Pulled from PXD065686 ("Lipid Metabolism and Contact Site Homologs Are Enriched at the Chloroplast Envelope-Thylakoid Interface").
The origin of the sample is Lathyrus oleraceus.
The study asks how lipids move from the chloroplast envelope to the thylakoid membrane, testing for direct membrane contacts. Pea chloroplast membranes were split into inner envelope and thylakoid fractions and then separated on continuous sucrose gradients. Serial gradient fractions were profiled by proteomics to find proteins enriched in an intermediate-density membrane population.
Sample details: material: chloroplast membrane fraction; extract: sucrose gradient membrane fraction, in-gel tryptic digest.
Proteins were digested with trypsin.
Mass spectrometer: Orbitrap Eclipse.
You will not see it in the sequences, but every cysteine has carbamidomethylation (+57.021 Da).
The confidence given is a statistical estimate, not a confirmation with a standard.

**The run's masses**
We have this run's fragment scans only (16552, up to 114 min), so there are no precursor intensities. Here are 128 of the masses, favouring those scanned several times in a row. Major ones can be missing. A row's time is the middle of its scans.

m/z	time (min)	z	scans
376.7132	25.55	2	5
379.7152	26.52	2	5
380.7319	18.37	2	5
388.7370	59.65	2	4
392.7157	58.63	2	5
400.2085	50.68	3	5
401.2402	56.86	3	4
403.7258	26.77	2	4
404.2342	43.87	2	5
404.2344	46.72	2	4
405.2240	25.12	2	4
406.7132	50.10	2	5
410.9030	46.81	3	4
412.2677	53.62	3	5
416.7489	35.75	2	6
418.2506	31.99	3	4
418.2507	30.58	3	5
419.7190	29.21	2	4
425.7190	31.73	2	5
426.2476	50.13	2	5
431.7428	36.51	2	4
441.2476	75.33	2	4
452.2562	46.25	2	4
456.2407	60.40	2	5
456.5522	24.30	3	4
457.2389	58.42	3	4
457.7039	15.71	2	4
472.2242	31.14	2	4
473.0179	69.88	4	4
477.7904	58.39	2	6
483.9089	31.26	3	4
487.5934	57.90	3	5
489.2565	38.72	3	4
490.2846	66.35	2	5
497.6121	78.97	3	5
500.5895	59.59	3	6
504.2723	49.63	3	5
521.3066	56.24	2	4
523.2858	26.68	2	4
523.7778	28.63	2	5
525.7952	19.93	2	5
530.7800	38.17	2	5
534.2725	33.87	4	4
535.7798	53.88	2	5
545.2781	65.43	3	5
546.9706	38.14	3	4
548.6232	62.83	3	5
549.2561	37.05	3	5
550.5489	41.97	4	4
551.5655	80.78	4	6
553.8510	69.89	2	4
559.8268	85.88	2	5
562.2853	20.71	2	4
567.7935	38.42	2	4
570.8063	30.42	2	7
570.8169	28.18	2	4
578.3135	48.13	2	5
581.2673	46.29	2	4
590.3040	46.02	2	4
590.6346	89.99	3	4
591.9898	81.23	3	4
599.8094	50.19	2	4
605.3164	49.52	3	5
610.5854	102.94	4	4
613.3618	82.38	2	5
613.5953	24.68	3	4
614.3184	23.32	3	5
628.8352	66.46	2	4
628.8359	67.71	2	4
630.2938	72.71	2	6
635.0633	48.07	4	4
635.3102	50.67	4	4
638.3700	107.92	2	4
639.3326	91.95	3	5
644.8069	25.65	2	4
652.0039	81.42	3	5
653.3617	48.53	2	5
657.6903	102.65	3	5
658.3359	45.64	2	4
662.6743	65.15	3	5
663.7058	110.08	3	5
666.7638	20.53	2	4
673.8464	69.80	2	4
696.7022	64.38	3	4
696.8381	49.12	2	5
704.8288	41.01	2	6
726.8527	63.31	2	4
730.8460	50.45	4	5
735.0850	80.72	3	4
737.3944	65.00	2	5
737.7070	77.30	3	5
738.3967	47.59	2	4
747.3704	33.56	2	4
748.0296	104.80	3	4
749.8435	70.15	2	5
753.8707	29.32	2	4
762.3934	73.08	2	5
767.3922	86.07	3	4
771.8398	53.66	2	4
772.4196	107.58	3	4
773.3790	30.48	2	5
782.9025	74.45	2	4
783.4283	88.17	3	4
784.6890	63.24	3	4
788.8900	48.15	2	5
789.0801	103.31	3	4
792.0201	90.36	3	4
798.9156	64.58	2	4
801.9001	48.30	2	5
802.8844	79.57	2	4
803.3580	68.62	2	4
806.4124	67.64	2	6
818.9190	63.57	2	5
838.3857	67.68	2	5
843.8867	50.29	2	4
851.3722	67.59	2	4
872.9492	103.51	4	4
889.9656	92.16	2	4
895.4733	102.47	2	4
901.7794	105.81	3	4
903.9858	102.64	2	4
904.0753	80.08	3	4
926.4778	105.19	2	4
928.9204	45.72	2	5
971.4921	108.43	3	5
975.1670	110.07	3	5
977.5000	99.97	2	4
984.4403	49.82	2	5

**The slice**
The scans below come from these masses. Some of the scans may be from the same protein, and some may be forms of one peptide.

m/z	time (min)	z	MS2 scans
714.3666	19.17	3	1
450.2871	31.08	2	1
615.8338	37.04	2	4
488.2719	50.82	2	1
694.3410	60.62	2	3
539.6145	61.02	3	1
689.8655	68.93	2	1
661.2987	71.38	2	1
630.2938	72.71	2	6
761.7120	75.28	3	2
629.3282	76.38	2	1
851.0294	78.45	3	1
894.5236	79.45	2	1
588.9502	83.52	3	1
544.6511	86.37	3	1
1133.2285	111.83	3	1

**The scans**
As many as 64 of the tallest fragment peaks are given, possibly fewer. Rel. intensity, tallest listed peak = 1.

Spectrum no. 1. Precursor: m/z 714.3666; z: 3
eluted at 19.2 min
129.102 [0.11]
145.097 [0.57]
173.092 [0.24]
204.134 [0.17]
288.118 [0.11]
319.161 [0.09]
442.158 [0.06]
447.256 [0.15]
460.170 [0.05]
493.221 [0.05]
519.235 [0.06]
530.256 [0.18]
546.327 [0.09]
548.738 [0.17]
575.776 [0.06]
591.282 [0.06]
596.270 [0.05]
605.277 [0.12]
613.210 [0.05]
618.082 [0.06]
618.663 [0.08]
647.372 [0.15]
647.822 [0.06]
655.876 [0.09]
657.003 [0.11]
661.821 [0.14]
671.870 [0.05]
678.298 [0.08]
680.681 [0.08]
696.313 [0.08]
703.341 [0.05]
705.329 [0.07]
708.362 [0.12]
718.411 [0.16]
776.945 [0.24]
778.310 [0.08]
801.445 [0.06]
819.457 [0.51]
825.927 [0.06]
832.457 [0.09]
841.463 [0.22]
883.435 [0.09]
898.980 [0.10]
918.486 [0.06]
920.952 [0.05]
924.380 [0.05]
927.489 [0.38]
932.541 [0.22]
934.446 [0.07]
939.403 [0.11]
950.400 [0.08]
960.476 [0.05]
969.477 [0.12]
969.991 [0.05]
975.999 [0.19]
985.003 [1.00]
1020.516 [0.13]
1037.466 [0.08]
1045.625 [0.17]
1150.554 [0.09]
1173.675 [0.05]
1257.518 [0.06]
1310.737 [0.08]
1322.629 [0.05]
Top hit: TADGDEGGKHQLITATVKDGK (0.99)
Protein: Oxygen-evolving enhancer protein 2, chloroplastic (PSBP, P16059)
Interpreted peaks:
* 204.134 = y2
* 319.161 = y3
* 447.256 = y4
* 546.327 = y5
* 647.372 = y6
* 718.411 = y7
* 819.457 = y8
* 932.541 = y9
* 1045.625 = y10
* 1173.675 = y11
* 1310.737 = y12
* 655.876 = y12^2+
* 776.945 = y15^2+
* 841.463 = y16^2+
* 898.980 = y17^2+
* 927.489 = y18^2+
* 618.663 = y18^3+
* 985.003 = y19^2+
* 657.003 = y19^3+
* 1020.516 = y20^2+
* 680.681 = y20^3+
* 173.092 = b2
* 288.118 = b3
* 460.170 = b5
* 548.738 = b11^2+
* 605.277 = b12^2+
* 1322.629 = b13
* 661.821 = b13^2+
* 969.477 = b19^2+
* 129.102 = y1-H2O
* 801.445 = y8-H2O
* 832.457 = y16-H2O^2+
* 918.486 = y18-H2O^2+
* 975.999 = y19-H2O^2+
* 442.158 = b5-H2O
* 950.400 = b10-H2O
* 596.270 = b12-H2O^2+
* 703.341 = b14-H2O^2+
* 960.476 = b19-H2O^2+
* 145.097 = a2
* 708.362 = precursor-H2O^3+

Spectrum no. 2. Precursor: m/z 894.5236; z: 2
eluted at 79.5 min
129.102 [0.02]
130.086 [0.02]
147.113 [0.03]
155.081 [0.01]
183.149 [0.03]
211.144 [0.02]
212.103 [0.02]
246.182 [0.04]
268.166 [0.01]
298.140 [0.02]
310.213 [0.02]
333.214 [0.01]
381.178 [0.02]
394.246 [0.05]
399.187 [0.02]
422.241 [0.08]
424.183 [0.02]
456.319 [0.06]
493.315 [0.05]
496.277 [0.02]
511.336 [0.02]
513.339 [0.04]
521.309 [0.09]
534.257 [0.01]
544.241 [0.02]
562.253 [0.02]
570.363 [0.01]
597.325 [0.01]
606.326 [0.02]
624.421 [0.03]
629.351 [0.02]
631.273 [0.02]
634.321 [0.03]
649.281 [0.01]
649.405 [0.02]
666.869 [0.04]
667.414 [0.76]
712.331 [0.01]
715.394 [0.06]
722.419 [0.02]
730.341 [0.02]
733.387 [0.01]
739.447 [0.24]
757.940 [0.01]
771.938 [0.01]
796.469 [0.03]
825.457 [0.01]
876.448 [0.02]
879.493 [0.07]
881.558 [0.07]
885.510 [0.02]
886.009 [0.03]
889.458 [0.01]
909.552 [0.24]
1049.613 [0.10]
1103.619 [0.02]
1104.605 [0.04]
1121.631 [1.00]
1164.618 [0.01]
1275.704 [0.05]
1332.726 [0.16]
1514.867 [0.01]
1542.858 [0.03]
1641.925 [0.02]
Top hit: RLVAAIDGLPDPGGPLVK (0.99)
Protein: TPM domain-containing protein (KIW84_064017, A0A9D4WBK9)
Interpreted peaks:
* 147.113 = y1
* 246.182 = y2
* 456.319 = y4
* 513.339 = y5
* 570.363 = y6
* 667.414 = y7
* 879.493 = y9
* 1164.618 = y12
* 511.336 = b5
* 624.421 = b6
* 739.447 = b7
* 796.469 = b8
* 909.552 = b9
* 1121.631 = b11
* 1275.704 = b13
* 1332.726 = b14
* 666.869 = b14^2+
* 715.394 = b15^2+
* 1542.858 = b16
* 771.938 = b16^2+
* 1641.925 = b17
* 129.102 = y1-H2O
* 130.086 = y1-NH3
* 722.419 = b7-NH3
* 1103.619 = b11-H2O
* 1104.605 = b11-NH3
* 629.351 = b13-H2O^2+
* 881.558 = a9
* 1514.867 = a16
* 885.510 = precursor-H2O^2+
* 886.009 = precursor-NH3^2+
* 155.081 = internal-PG
* 183.149 = internal-LP-CO
* 211.144 = internal-LP
* 212.103 = internal-PGG
* 268.166 = internal-GLP
* 310.213 = internal-PLV
* 422.241 = internal-PGGPL
* 424.183 = internal-PDPGG
* 521.309 = internal-PGGPLV

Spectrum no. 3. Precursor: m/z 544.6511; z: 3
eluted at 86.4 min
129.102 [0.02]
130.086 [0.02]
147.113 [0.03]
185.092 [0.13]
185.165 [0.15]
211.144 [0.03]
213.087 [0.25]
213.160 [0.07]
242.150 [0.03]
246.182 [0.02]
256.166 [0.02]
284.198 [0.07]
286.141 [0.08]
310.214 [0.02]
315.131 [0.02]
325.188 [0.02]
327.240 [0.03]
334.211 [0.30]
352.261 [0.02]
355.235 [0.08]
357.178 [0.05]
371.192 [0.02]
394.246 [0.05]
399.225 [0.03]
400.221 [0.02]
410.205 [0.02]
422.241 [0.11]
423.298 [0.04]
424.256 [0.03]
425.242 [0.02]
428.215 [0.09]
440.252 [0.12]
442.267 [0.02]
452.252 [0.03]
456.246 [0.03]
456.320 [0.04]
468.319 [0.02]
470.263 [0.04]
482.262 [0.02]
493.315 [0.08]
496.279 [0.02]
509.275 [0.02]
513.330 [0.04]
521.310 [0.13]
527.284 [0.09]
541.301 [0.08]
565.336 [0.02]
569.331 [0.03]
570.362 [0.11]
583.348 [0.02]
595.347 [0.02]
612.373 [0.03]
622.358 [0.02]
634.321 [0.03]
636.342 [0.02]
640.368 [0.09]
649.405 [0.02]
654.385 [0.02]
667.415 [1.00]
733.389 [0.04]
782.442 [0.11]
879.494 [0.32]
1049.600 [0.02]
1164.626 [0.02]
Against scan 2, the neutral mass is about 156.10 Da lighter. Recurring here: that scan's y1, y2, y4, y6, y7, y9 and y12. Moved by the same mass: that scan's b5 to 355.235 (b4 here), b6 to 468.319 (b5 here), b7 to 583.348 (b6 here), b8 to 640.368 (b7 here).
Top hit: LVAAIDGLPDPGGPLVK (0.99)
Protein: TPM domain-containing protein (KIW84_064017, A0A9D4WBK9)
Interpreted peaks:
* 147.113 = y1
* 246.182 = y2
* 456.320 = y4
* 570.362 = y6
* 667.415 = y7
* 334.211 = y7^2+
* 782.442 = y8
* 879.494 = y9
* 440.252 = y9^2+
* 1049.600 = y11
* 1164.626 = y12
* 213.160 = b2
* 284.198 = b3
* 355.235 = b4
* 468.319 = b5
* 583.348 = b6
* 640.368 = b7
* 129.102 = y1-H2O
* 130.086 = y1-NH3
* 565.336 = b6-H2O
* 622.358 = b7-H2O
* 185.165 = a2
* 327.240 = a4
* 612.373 = a7
* 185.092 = internal-PD-CO
* 211.144 = internal-LP
* 213.087 = internal-PD
* 242.150 = internal-VAA
* 256.166 = internal-AAI
* 286.141 = internal-IDG
* 310.214 = internal-PLV
* 325.188 = internal-GGPL
* 357.178 = internal-AIDG
* 371.192 = internal-AAID
* 399.225 = internal-IDGL
* 422.241 = internal-PGGPL
* 521.310 = internal-PGGPLV

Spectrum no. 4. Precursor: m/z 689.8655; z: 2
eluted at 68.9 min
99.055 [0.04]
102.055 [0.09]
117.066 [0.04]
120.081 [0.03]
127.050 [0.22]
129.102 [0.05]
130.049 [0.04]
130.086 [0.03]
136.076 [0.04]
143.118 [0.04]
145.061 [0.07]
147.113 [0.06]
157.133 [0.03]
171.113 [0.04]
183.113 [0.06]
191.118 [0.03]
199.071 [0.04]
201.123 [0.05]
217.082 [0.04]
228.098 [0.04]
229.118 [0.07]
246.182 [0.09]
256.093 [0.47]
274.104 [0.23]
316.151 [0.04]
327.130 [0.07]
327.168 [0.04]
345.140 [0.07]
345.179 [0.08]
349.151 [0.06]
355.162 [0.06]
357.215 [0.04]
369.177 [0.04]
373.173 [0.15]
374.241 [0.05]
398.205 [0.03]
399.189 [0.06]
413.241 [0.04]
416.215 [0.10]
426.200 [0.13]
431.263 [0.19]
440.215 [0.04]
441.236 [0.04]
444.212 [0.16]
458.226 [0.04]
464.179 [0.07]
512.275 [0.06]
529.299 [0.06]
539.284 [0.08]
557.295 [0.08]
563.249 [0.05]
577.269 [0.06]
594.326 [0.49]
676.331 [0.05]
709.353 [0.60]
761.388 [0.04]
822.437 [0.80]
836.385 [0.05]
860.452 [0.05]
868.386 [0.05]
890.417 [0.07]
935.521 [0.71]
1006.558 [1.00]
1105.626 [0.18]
Top hit: GSEVALLDYGQVK (0.99)
Protein: Protein kinase domain-containing protein (KIW84_041996, A0A9D4XA35)
Interpreted peaks:
* 147.113 = y1
* 246.182 = y2
* 374.241 = y3
* 431.263 = y4
* 594.326 = y5
* 709.353 = y6
* 822.437 = y7
* 935.521 = y8
* 1006.558 = y9
* 1105.626 = y10
* 145.061 = b2
* 274.104 = b3
* 373.173 = b4
* 444.212 = b5
* 557.295 = b6
* 129.102 = y1-H2O
* 130.086 = y1-NH3
* 357.215 = y3-NH3
* 127.050 = b2-H2O
* 256.093 = b3-H2O
* 355.162 = b4-H2O
* 426.200 = b5-H2O
* 539.284 = b6-H2O
* 117.066 = a2
* 345.179 = a4
* 416.215 = a5
* 529.299 = a6
* 143.118 = internal-VA-CO
* 171.113 = internal-VA
* 199.071 = internal-SE-H2O
* 201.123 = internal-EV-CO
* 217.082 = internal-SE
* 229.118 = internal-EV
* 316.151 = internal-SEV
* 349.151 = internal-YGQ
* 413.241 = internal-EVAL
* 464.179 = internal-DYGQ
* 102.055 = immonium E
* 136.076 = immonium Y

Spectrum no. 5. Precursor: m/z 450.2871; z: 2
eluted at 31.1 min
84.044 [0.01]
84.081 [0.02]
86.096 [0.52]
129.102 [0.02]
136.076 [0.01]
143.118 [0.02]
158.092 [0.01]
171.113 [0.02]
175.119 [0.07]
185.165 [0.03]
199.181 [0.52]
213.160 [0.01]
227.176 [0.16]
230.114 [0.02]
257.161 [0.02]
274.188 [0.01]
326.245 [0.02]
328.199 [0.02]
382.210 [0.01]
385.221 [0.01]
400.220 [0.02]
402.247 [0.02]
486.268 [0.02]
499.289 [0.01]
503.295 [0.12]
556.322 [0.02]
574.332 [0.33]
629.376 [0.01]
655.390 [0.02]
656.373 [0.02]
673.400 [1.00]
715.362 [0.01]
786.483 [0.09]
Top hit: IIVATQVR (0.99)
Protein: Uncharacterized protein (KIW84_063855, A0A9D4WAY4)
Interpreted peaks:
* 175.119 = y1
* 274.188 = y2
* 402.247 = y3
* 503.295 = y4
* 574.332 = y5
* 673.400 = y6
* 786.483 = y7
* 227.176 = b2
* 326.245 = b3
* 158.092 = y1-NH3
* 257.161 = y2-NH3
* 385.221 = y3-NH3
* 486.268 = y4-NH3
* 556.322 = y5-H2O
* 655.390 = y6-H2O
* 656.373 = y6-NH3
* 328.199 = y6-H2O^2+
* 199.181 = a2
* 143.118 = internal-VA-CO
* 171.113 = internal-VA
* 185.165 = internal-IV-CO
* 213.160 = internal-IV
* 230.114 = internal-TQ
* 400.220 = internal-VATQ
* 84.044 = immonium Q-NH3
* 86.096 = immonium L/I

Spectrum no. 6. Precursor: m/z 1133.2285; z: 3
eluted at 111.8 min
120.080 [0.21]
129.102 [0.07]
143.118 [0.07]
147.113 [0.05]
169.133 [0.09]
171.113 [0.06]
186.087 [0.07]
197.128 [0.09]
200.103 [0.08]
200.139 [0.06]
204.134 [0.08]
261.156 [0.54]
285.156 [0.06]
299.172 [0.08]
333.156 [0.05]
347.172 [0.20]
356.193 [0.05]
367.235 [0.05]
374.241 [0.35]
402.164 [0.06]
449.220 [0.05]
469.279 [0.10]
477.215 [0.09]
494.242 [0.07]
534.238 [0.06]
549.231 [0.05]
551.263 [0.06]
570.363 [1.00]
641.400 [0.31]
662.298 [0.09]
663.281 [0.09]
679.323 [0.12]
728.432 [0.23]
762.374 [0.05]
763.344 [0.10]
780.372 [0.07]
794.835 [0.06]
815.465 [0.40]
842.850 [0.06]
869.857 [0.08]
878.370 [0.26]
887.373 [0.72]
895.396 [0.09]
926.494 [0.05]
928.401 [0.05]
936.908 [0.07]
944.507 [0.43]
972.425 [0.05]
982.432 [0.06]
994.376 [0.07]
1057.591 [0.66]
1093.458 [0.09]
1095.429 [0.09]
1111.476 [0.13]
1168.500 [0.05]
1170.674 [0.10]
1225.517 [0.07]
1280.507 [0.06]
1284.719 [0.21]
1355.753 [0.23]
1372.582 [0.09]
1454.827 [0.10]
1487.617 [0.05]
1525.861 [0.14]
Top hit: QAFFGQTDSEGGFDTNAVAVANILESSAPVIGGK (0.99)
Protein: Oxygen-evolving enhancer protein 2, chloroplastic (PSBP, P16059)
Interpreted peaks:
* 147.113 = y1
* 204.134 = y2
* 261.156 = y3
* 374.241 = y4
* 570.363 = y6
* 641.400 = y7
* 728.432 = y8
* 815.465 = y9
* 944.507 = y10
* 1057.591 = y11
* 1170.674 = y12
* 1284.719 = y13
* 1355.753 = y14
* 1454.827 = y15
* 1525.861 = y16
* 200.103 = b2
* 347.172 = b3
* 494.242 = b4
* 551.263 = b5
* 679.323 = b6
* 780.372 = b7
* 895.396 = b8
* 982.432 = b9
* 1111.476 = b10
* 1168.500 = b11
* 1225.517 = b12
* 1372.582 = b13
* 1487.617 = b14
* 129.102 = y1-H2O
* 926.494 = y10-H2O
* 477.215 = b4-NH3
* 534.238 = b5-NH3
* 662.298 = b6-NH3
* 763.344 = b7-NH3
* 878.370 = b8-NH3
* 1093.458 = b10-H2O
* 143.118 = internal-AV-CO
* 169.133 = internal-PV-CO
* 171.113 = internal-AV
* 186.087 = internal-GQ
* 197.128 = internal-PV
* 285.156 = internal-NAV
* 299.172 = internal-ANI
* 333.156 = internal-FGQ
* 356.193 = internal-NAVA
* 367.235 = internal-PVIG
* 402.164 = internal-GQTD
* 120.080 = immonium F

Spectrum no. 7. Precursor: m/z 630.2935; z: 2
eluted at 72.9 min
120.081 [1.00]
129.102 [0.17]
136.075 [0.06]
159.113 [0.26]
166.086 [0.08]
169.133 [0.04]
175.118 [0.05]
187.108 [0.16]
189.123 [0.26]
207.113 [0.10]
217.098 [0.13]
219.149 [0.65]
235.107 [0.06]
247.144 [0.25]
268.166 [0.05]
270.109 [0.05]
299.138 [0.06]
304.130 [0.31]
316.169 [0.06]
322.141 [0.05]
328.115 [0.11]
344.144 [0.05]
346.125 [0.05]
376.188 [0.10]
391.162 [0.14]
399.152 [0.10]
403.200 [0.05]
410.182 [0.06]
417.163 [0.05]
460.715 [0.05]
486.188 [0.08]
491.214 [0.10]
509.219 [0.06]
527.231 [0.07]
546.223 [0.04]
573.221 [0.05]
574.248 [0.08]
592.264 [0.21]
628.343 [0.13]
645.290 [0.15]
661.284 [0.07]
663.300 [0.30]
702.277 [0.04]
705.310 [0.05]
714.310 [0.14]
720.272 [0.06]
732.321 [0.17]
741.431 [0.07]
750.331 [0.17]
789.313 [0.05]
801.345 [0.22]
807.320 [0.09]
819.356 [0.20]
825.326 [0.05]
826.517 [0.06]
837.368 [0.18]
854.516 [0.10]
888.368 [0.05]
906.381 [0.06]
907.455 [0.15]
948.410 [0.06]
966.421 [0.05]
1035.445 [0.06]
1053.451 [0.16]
Top hit: FVEDTASSFSVA (0.99)
Protein: Oxygen-evolving enhancer protein 2, chloroplastic (PSBP, P16059)
Interpreted peaks:
* 189.123 = y2
* 247.144 = b2
* 376.188 = b3
* 491.214 = b4
* 592.264 = b5
* 663.300 = b6
* 750.331 = b7
* 837.368 = b8
* 574.248 = b5-H2O
* 645.290 = b6-H2O
* 732.321 = b7-H2O
* 819.356 = b8-H2O
* 966.421 = b9-H2O
* 1053.451 = b10-H2O
* 219.149 = a2
* 159.113 = internal-SV-CO
* 187.108 = internal-SV
* 207.113 = internal-SF-CO
* 217.098 = internal-SF-H2O
* 235.107 = internal-SF
* 304.130 = internal-SSF-H2O
* 322.141 = internal-SSF
* 328.115 = internal-EDT-H2O
* 344.144 = internal-VED
* 346.125 = internal-EDT
* 417.163 = internal-EDTA
* 120.081 = immonium F

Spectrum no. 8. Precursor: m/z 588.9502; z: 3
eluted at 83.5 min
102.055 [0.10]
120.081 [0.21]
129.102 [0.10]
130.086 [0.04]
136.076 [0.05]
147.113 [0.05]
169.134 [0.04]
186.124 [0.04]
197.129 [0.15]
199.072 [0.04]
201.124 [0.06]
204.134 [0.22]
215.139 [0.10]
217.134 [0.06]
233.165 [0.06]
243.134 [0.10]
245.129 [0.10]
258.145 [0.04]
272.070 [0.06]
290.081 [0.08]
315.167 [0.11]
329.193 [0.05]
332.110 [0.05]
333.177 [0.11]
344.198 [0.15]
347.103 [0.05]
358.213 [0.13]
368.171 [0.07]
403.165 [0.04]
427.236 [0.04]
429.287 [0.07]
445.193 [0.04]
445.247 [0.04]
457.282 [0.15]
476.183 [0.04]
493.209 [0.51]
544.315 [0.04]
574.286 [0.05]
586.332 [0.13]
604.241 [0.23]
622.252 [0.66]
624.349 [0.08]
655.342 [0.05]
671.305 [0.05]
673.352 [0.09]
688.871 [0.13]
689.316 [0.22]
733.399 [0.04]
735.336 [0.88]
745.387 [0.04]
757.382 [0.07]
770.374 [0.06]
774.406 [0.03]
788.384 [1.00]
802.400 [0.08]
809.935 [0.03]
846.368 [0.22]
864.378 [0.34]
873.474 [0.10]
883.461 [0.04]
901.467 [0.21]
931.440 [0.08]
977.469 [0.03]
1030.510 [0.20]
Top hit: VPFISEDLELECEGK (0.95)
Protein: Photosystem I reaction center subunit N, chloroplastic (KIW84_052037, A0A9D4WLL5)
Interpreted peaks:
* 147.113 = y1
* 204.134 = y2
* 333.177 = y3
* 493.209 = y4
* 622.252 = y5
* 735.336 = y6
* 368.171 = y6^2+
* 864.378 = y7
* 977.469 = y8
* 197.129 = b2
* 344.198 = b3
* 457.282 = b4
* 544.315 = b5
* 673.352 = b6
* 788.384 = b7
* 901.467 = b8
* 1030.510 = b9
* 129.102 = y1-H2O
* 130.086 = y1-NH3
* 186.124 = y2-H2O
* 315.167 = y3-H2O
* 476.183 = y4-NH3
* 604.241 = y5-H2O
* 846.368 = y7-H2O
* 655.342 = b6-H2O
* 770.374 = b7-H2O
* 883.461 = b8-H2O
* 169.134 = a2
* 429.287 = a4
* 873.474 = a8
* 201.124 = internal-IS
* 215.139 = internal-LE-CO
* 217.134 = internal-PF-CO
* 243.134 = internal-LE
* 245.129 = internal-PF
* 272.070 = internal-EC-H2O
* 290.081 = internal-EC
* 332.110 = internal-SED
* 347.103 = internal-CEG
* 358.213 = internal-PFI
* 403.165 = internal-LEC
* 445.193 = internal-ISED
* 445.247 = internal-PFIS
* 574.286 = internal-PFISE
* 689.316 = internal-PFISED
* 102.055 = immonium E
* 120.081 = immonium F

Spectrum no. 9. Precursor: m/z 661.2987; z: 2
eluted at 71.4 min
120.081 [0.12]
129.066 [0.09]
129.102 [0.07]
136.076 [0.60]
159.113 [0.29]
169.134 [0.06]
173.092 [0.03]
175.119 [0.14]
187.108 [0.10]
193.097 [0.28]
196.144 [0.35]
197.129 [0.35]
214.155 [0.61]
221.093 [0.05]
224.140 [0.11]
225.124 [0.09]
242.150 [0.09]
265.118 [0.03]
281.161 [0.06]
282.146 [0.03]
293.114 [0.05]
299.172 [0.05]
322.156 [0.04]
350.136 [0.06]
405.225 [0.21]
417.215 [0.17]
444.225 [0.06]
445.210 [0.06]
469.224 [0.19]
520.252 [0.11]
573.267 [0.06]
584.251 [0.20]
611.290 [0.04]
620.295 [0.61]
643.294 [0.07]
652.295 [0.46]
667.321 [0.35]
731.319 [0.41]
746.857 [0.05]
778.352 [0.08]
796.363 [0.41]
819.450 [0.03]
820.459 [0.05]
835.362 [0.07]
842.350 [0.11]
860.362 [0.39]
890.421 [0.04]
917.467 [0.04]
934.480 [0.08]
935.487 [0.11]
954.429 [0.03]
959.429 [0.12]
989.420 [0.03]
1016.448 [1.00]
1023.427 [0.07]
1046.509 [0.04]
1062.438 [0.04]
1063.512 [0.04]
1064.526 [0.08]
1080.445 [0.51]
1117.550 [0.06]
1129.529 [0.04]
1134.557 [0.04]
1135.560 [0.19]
Top hit: QIGYEFDFM(+15.99)R (0.99)
Protein: Protein kinase domain-containing protein (KIW84_041996, A0A9D4XA35)
Interpreted peaks:
* 175.119 = y1
* 322.156 = y2
* 469.224 = y3
* 584.251 = y4
* 731.319 = y5
* 860.362 = y6
* 1023.427 = y7
* 1080.445 = y8
* 242.150 = b2
* 299.172 = b3
* 405.225 = y3-CH4SO
* 520.252 = y4-CH4SO
* 667.321 = y5-CH4SO
* 796.363 = y6-CH4SO
* 842.350 = y6-H2O
* 959.429 = y7-CH4SO
* 1016.448 = y8-CH4SO
* 1062.438 = y8-H2O
* 1129.529 = y9-CH4SO
* 224.140 = b2-H2O
* 225.124 = b2-NH3
* 281.161 = b3-H2O
* 282.146 = b3-NH3
* 444.225 = b4-H2O
* 445.210 = b4-NH3
* 573.267 = b5-H2O
* 835.362 = b7-H2O
* 214.155 = a2
* 652.295 = precursor-H2O^2+
* 193.097 = internal-GY-CO
* 221.093 = internal-GY
* 265.118 = internal-YE-CO
* 293.114 = internal-YE
* 350.136 = internal-GYE
* 120.081 = immonium F
* 136.076 = immonium Y

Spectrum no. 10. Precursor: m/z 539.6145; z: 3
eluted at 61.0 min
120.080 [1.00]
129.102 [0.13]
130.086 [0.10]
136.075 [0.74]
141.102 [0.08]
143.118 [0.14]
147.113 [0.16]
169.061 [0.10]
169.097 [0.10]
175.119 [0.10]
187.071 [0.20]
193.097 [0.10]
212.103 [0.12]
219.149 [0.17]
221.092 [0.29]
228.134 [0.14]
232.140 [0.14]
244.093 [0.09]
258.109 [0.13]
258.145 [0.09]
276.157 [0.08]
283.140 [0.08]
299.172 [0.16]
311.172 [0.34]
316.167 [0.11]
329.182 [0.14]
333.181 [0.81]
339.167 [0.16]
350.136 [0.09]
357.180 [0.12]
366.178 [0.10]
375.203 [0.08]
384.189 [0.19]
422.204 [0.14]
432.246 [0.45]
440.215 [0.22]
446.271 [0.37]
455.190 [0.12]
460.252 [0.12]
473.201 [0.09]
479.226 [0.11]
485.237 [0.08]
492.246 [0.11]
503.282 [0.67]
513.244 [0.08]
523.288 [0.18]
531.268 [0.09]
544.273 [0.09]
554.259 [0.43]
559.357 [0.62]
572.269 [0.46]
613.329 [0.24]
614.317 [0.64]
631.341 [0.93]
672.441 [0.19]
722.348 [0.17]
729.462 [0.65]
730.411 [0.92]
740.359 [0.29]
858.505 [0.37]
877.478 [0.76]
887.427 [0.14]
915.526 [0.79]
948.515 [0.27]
Top hit: EGAVTGGPAFVQAVGEK (0.99)
Protein: TPM domain-containing protein (KIW84_064017, A0A9D4WBK9)
Interpreted peaks:
* 147.113 = y1
* 276.157 = y2
* 333.181 = y3
* 432.246 = y4
* 503.282 = y5
* 631.341 = y6
* 730.411 = y7
* 877.478 = y8
* 948.515 = y9
* 523.288 = y10^2+
* 187.071 = b2
* 258.109 = b3
* 357.180 = b4
* 572.269 = b7
* 740.359 = b9
* 887.427 = b10
* 129.102 = y1-H2O
* 130.086 = y1-NH3
* 258.145 = y2-H2O
* 613.329 = y6-H2O
* 614.317 = y6-NH3
* 169.061 = b2-H2O
* 339.167 = b4-H2O
* 440.215 = b5-H2O
* 554.259 = b7-H2O
* 722.348 = b9-H2O
* 329.182 = a4
* 544.273 = a7
* 141.102 = internal-PA-CO
* 169.097 = internal-PA
* 212.103 = internal-GGP
* 228.134 = internal-VQ
* 283.140 = internal-GGPA
* 299.172 = internal-VQA
* 316.167 = internal-PAF
* 375.203 = internal-FVQ
* 120.080 = immonium F
Probable co-eluting peptide: YGEGLLLGTR (2+, m/z 539.80): y1 175.119, b2 221.092, b3 350.136, y4 446.271, y5 559.357, y6 672.441, y7 729.462, y8 858.505, y9 915.526

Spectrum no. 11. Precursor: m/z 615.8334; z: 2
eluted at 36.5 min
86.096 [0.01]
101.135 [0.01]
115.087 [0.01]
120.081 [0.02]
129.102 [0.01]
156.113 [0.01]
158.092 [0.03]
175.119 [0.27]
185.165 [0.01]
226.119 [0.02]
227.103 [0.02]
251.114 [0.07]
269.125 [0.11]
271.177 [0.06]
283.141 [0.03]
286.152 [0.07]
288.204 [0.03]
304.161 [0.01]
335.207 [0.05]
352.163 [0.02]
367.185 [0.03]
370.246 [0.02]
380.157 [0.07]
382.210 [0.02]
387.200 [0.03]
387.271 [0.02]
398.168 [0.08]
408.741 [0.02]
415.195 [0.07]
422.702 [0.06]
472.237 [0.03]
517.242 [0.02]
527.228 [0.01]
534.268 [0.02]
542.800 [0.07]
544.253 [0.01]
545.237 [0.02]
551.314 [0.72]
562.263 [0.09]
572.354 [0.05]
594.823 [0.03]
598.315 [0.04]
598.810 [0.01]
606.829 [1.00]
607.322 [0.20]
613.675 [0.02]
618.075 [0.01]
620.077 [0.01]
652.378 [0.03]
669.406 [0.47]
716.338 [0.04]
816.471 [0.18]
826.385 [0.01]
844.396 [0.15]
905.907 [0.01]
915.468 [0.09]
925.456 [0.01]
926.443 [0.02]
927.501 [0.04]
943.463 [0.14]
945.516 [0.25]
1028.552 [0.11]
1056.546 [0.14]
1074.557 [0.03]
Top hit: EREFPGQVLR (0.99)
Protein: Oxygen-evolving enhancer protein 2, chloroplastic (PSBP, P16059)
Interpreted peaks:
* 175.119 = y1
* 288.204 = y2
* 387.271 = y3
* 572.354 = y5
* 669.406 = y6
* 335.207 = y6^2+
* 816.471 = y7
* 408.741 = y7^2+
* 945.516 = y8
* 551.314 = y9^2+
* 286.152 = b2
* 415.195 = b3
* 562.263 = b4
* 716.338 = b6
* 844.396 = b7
* 422.702 = b7^2+
* 943.463 = b8
* 472.237 = b8^2+
* 1056.546 = b9
* 158.092 = y1-NH3
* 271.177 = y2-NH3
* 370.246 = y3-NH3
* 652.378 = y6-NH3
* 927.501 = y8-H2O
* 542.800 = y9-NH3^2+
* 269.125 = b2-NH3
* 398.168 = b3-NH3
* 544.253 = b4-H2O
* 545.237 = b4-NH3
* 826.385 = b7-H2O
* 925.456 = b8-H2O
* 926.443 = b8-NH3
* 387.200 = a3
* 534.268 = a4
* 915.468 = a8
* 1028.552 = a9
* 606.829 = precursor-H2O^2+
* 607.322 = precursor-NH3^2+
* 283.141 = internal-PGQ
* 382.210 = internal-PGQV
* 86.096 = immonium L/I
* 120.081 = immonium F

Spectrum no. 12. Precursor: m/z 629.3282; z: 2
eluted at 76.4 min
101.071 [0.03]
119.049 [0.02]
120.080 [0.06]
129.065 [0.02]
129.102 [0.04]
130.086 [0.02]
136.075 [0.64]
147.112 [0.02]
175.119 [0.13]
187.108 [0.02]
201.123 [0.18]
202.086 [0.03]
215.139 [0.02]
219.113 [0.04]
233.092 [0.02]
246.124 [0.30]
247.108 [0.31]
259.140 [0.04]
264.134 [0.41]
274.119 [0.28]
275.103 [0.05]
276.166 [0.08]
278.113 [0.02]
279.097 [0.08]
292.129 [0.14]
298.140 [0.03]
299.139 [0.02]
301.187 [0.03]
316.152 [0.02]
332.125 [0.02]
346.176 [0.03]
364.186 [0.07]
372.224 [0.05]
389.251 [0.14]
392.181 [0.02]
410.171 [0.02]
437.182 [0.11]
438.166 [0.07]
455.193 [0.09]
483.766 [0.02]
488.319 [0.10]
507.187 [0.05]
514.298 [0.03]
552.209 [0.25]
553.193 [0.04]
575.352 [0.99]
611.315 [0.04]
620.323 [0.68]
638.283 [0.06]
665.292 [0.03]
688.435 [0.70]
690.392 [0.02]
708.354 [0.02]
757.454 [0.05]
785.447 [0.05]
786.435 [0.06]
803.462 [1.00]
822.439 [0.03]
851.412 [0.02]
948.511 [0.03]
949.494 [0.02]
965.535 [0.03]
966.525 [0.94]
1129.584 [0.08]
Top hit: QYYN(+0.98)ISVLTR (0.99)
Protein: Oxygen-evolving enhancer protein 2, chloroplastic (PSBP, P16059)
Interpreted peaks:
* 175.119 = y1
* 276.166 = y2
* 389.251 = y3
* 488.319 = y4
* 575.352 = y5
* 688.435 = y6
* 803.462 = y7
* 966.525 = y8
* 483.766 = y8^2+
* 1129.584 = y9
* 292.129 = b2
* 455.193 = b3
* 259.140 = y2-NH3
* 372.224 = y3-NH3
* 785.447 = y7-H2O
* 786.435 = y7-NH3
* 948.511 = y8-H2O
* 949.494 = y8-NH3
* 274.119 = b2-H2O
* 275.103 = b2-NH3
* 437.182 = b3-H2O
* 438.166 = b3-NH3
* 552.209 = b4-H2O
* 553.193 = b4-NH3
* 665.292 = b5-H2O
* 101.071 = a1
* 264.134 = a2
* 620.323 = precursor-H2O^2+
* 187.108 = internal-SV
* 201.123 = internal-IS
* 215.139 = internal-LT
* 279.097 = internal-YN(+0.98)
* 298.140 = internal-N(+0.98)IS-H2O
* 316.152 = internal-N(+0.98)IS
* 392.181 = internal-YN(+0.98)I
* 136.075 = immonium Y

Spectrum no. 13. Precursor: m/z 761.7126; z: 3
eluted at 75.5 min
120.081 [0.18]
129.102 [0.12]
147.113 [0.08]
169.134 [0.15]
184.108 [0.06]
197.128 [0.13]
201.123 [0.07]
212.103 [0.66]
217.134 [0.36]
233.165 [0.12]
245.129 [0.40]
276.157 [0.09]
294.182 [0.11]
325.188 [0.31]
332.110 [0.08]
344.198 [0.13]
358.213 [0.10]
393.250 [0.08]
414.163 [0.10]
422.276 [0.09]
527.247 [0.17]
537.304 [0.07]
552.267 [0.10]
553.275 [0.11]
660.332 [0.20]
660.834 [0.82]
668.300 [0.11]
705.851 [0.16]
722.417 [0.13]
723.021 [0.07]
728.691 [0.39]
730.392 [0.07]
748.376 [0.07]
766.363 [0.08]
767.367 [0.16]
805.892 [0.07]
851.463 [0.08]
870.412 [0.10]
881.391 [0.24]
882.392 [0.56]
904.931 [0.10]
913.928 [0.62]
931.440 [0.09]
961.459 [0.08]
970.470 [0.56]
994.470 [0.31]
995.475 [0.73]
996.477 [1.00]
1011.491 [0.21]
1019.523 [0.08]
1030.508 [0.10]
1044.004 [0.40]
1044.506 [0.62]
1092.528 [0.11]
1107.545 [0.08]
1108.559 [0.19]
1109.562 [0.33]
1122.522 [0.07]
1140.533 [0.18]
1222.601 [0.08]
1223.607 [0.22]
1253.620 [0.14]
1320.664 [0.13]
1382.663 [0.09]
Against scan 8, the neutral mass is about 518.29 Da heavier. The peaks in common include scan 8's b2, b3, b9 and y1. Moved by the same mass: that scan's y2 to 722.417 (y6 here), y3 to 851.463 (y7 here), y4 to 1011.491 (y8 here), y5 to 1140.533 (y9 here), y6 to 1253.620 (y10 here).
Top hit: VPFISEDLELECEGKDKFK (0.99)
Protein: Photosystem I reaction center subunit N, chloroplastic (KIW84_052037, A0A9D4WLL5)
Interpreted peaks:
* 147.113 = y1
* 294.182 = y2
* 422.276 = y3
* 537.304 = y4
* 722.417 = y6
* 851.463 = y7
* 1011.491 = y8
* 1140.533 = y9
* 1253.620 = y10
* 1382.663 = y11
* 748.376 = y12^2+
* 805.892 = y13^2+
* 870.412 = y14^2+
* 913.928 = y15^2+
* 970.470 = y16^2+
* 1044.004 = y17^2+
* 1092.528 = y18^2+
* 728.691 = y18^3+
* 197.128 = b2
* 344.198 = b3
* 1030.508 = b9
* 995.475 = b17^2+
* 129.102 = y1-H2O
* 994.470 = y8-NH3
* 1122.522 = y9-H2O
* 961.459 = y16-H2O^2+
* 169.134 = a2
* 332.110 = internal-SED
* 358.213 = internal-PFI
* 120.081 = immonium F
* 1044.506 = y17^2+ iso1
Probable co-eluting peptide: SDPNIIDVDFEEK (2+, m/z 760.86): y2 276.157, b4 414.163, b5 527.247, y4 552.267, y6 766.363, y7 881.391

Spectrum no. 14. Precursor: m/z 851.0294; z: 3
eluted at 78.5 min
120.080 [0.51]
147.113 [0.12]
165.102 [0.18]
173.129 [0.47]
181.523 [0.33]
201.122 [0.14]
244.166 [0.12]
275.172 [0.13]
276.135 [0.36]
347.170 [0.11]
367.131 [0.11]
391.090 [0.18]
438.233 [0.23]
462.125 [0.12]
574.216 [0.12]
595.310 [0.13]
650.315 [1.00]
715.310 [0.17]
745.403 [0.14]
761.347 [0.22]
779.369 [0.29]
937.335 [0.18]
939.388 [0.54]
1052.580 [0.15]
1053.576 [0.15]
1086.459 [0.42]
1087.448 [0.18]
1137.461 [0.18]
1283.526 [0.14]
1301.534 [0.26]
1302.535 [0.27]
Top hit: TVFQAEACDDLGGTFCEPDYQK (0.90)
Protein: Light-regulated protein (KIW84_033132, A0A9D5AXL3)
Interpreted peaks:
* 147.113 = y1
* 275.172 = y2
* 438.233 = y3
* 650.315 = y5
* 779.369 = y6
* 939.388 = y7
* 1086.459 = y8
* 1301.534 = y11
* 201.122 = b2
* 1137.461 = b10
* 761.347 = y6-H2O
* 1283.526 = y11-H2O
* 173.129 = a2
* 276.135 = internal-FQ
* 347.170 = internal-FQA
* 391.090 = internal-CDD
* 120.080 = immonium F
* 1302.535 = y11 iso1

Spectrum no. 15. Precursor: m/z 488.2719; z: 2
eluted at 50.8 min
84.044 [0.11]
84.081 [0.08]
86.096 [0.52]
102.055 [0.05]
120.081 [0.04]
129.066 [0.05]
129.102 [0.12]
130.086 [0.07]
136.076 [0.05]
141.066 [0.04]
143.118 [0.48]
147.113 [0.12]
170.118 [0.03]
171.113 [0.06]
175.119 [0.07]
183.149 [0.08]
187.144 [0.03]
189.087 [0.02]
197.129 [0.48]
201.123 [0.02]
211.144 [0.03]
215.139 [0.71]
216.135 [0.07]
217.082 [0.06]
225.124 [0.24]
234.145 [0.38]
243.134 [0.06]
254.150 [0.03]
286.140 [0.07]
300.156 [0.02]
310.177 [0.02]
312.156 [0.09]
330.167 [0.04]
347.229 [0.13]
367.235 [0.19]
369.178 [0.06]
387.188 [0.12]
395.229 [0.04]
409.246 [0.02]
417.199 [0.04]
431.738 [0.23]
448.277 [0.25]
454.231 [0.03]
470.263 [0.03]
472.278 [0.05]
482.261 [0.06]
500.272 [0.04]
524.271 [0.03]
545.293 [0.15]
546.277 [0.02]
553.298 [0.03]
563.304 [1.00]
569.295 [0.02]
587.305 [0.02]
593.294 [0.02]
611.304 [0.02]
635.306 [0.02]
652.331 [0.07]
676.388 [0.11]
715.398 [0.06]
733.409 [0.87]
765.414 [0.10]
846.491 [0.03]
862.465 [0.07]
Top hit: ELGIDTLSK (0.99)
Protein: Protein kinase domain-containing protein (KIW84_041996, A0A9D4XA35)
Interpreted peaks:
* 147.113 = y1
* 234.145 = y2
* 347.229 = y3
* 448.277 = y4
* 563.304 = y5
* 676.388 = y6
* 733.409 = y7
* 846.491 = y8
* 243.134 = b2
* 300.156 = b3
* 129.102 = y1-H2O
* 130.086 = y1-NH3
* 216.135 = y2-H2O
* 545.293 = y5-H2O
* 546.277 = y5-NH3
* 715.398 = y7-H2O
* 225.124 = b2-H2O
* 395.229 = b4-H2O
* 611.304 = b6-H2O
* 102.055 = a1
* 215.139 = a2
* 143.118 = internal-LG-CO
* 171.113 = internal-LG
* 189.087 = internal-DT-CO
* 201.123 = internal-LS
* 217.082 = internal-DT
* 286.140 = internal-GID
* 312.156 = internal-IDT-H2O
* 330.167 = internal-IDT
* 387.188 = internal-GIDT
* 417.199 = internal-DTLS
* 84.044 = immonium E-H2O
* 84.081 = immonium K-NH3
* 86.096 = immonium L/I

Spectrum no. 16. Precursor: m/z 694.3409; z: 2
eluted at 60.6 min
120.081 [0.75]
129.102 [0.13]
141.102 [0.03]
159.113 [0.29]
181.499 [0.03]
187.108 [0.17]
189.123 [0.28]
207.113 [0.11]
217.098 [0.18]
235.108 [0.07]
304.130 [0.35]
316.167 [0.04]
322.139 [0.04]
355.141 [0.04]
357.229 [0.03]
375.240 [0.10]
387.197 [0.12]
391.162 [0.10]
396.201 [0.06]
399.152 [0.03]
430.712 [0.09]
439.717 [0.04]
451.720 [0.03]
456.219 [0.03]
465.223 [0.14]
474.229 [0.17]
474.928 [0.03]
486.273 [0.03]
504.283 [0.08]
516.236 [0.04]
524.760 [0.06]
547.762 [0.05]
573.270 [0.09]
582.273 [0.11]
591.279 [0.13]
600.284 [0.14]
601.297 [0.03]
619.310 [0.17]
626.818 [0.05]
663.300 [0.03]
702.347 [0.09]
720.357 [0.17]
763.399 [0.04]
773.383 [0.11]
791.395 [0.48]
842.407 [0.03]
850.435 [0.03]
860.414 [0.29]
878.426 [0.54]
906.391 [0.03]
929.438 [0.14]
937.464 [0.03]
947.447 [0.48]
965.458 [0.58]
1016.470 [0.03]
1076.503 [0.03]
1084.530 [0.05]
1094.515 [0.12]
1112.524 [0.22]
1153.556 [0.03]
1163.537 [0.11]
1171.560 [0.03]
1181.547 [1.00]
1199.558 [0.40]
Compared with scan 7, the neutral mass is about 128.09 Da heavier. The peaks in common include that scan's y2. Shifted by that mass: scan 7's b2 to 375.240 (b3 here), b3 to 504.283 (b4 here), b4 to 619.310 (b5 here), b5 to 720.357 (b6 here), b6 to 791.395 (b7 here).
Top hit: KFVEDTASSFSVA (0.90); alternatively KVFEDTASSFSVA (0.10)
These differ by one swap of neighbours.
Protein: Oxygen-evolving enhancer protein 2, chloroplastic (PSBP, P16059)
Interpreted peaks (first sequence):
* 189.123 = y2
* 375.240 = b3
* 504.283 = b4
* 619.310 = b5
* 720.357 = b6
* 791.395 = b7
* 396.201 = b7^2+
* 878.426 = b8
* 439.717 = b8^2+
* 965.458 = b9
* 1112.524 = b10
* 1199.558 = b11
* 600.284 = b11^2+
* 357.229 = b3-H2O
* 486.273 = b4-H2O
* 601.297 = b5-H2O
* 702.347 = b6-H2O
* 773.383 = b7-H2O
* 387.197 = b7-H2O^2+
* 860.414 = b8-H2O
* 430.712 = b8-H2O^2+
* 947.447 = b9-H2O
* 474.229 = b9-H2O^2+
* 1094.515 = b10-H2O
* 547.762 = b10-H2O^2+
* 1181.547 = b11-H2O
* 591.279 = b11-H2O^2+
* 763.399 = a7
* 850.435 = a8
* 937.464 = a9
* 1084.530 = a10
* 1171.560 = a11
* 159.113 = internal-SV-CO
* 187.108 = internal-SV
* 207.113 = internal-SF-CO
* 217.098 = internal-SF-H2O
* 235.108 = internal-SF
* 304.130 = internal-SSF-H2O
* 322.139 = internal-SSF
* 120.081 = immonium F

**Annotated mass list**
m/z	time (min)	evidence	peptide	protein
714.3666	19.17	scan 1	TADGDEGGKHQLITATVKDGK	PSBP
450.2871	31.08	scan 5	IIVATQVR	Uncharacterized protein (A0A9D4WAY4)
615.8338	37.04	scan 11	EREFPGQVLR	PSBP
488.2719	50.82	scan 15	ELGIDTLSK	Protein kinase domain-containing protein (A0A9D4XA35)
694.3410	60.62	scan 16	KFVEDTASSFSVA	PSBP
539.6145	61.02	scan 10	EGAVTGGPAFVQAVGEK	TPM domain-containing protein (A0A9D4WBK9)
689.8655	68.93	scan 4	GSEVALLDYGQVK	Protein kinase domain-containing protein (A0A9D4XA35)
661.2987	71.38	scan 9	QIGYEFDFM(+15.99)R	Protein kinase domain-containing protein (A0A9D4XA35)
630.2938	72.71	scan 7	FVEDTASSFSVA	PSBP
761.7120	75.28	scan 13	VPFISEDLELECEGKDKFK	Photosystem I reaction center subunit N, chloroplastic (A0A9D4WLL5)
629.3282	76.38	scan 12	QYYN(+0.98)ISVLTR	PSBP
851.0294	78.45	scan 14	TVFQAEACDDLGGTFCEPDYQK	Light-regulated protein (A0A9D5AXL3)
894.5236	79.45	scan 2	RLVAAIDGLPDPGGPLVK	TPM domain-containing protein (A0A9D4WBK9)
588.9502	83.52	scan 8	VPFISEDLELECEGK	Photosystem I reaction center subunit N, chloroplastic (A0A9D4WLL5)
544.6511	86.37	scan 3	LVAAIDGLPDPGGPLVK	TPM domain-containing protein (A0A9D4WBK9)
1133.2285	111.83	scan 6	QAFFGQTDSEGGFDTNAVAVANILESSAPVIGGK	PSBP

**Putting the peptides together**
- Scans 1, 6, 7, 11, 12 and 16: 6 peptides of Oxygen-evolving enhancer protein 2, chloroplastic (PSBP, P16059). These scans cover residues 112-121, 164-228 and 247-259 of its 259 residues.
- Scans 2, 3 and 10: 3 peptides of TPM domain-containing protein (KIW84_064017, A0A9D4WBK9). These scans cover residues 180-196 and 225-242 of its 289 residues.
- Scans 4, 9 and 15: 3 peptides of Protein kinase domain-containing protein (KIW84_041996, A0A9D4XA35). These scans cover residues 209-218, 322-334 and 365-373 of its 484 residues.
- Scans 8 and 13: 2 peptides of Photosystem I reaction center subunit N, chloroplastic (KIW84_052037, A0A9D4WLL5). These scans cover residues 143-161 of its 170 residues.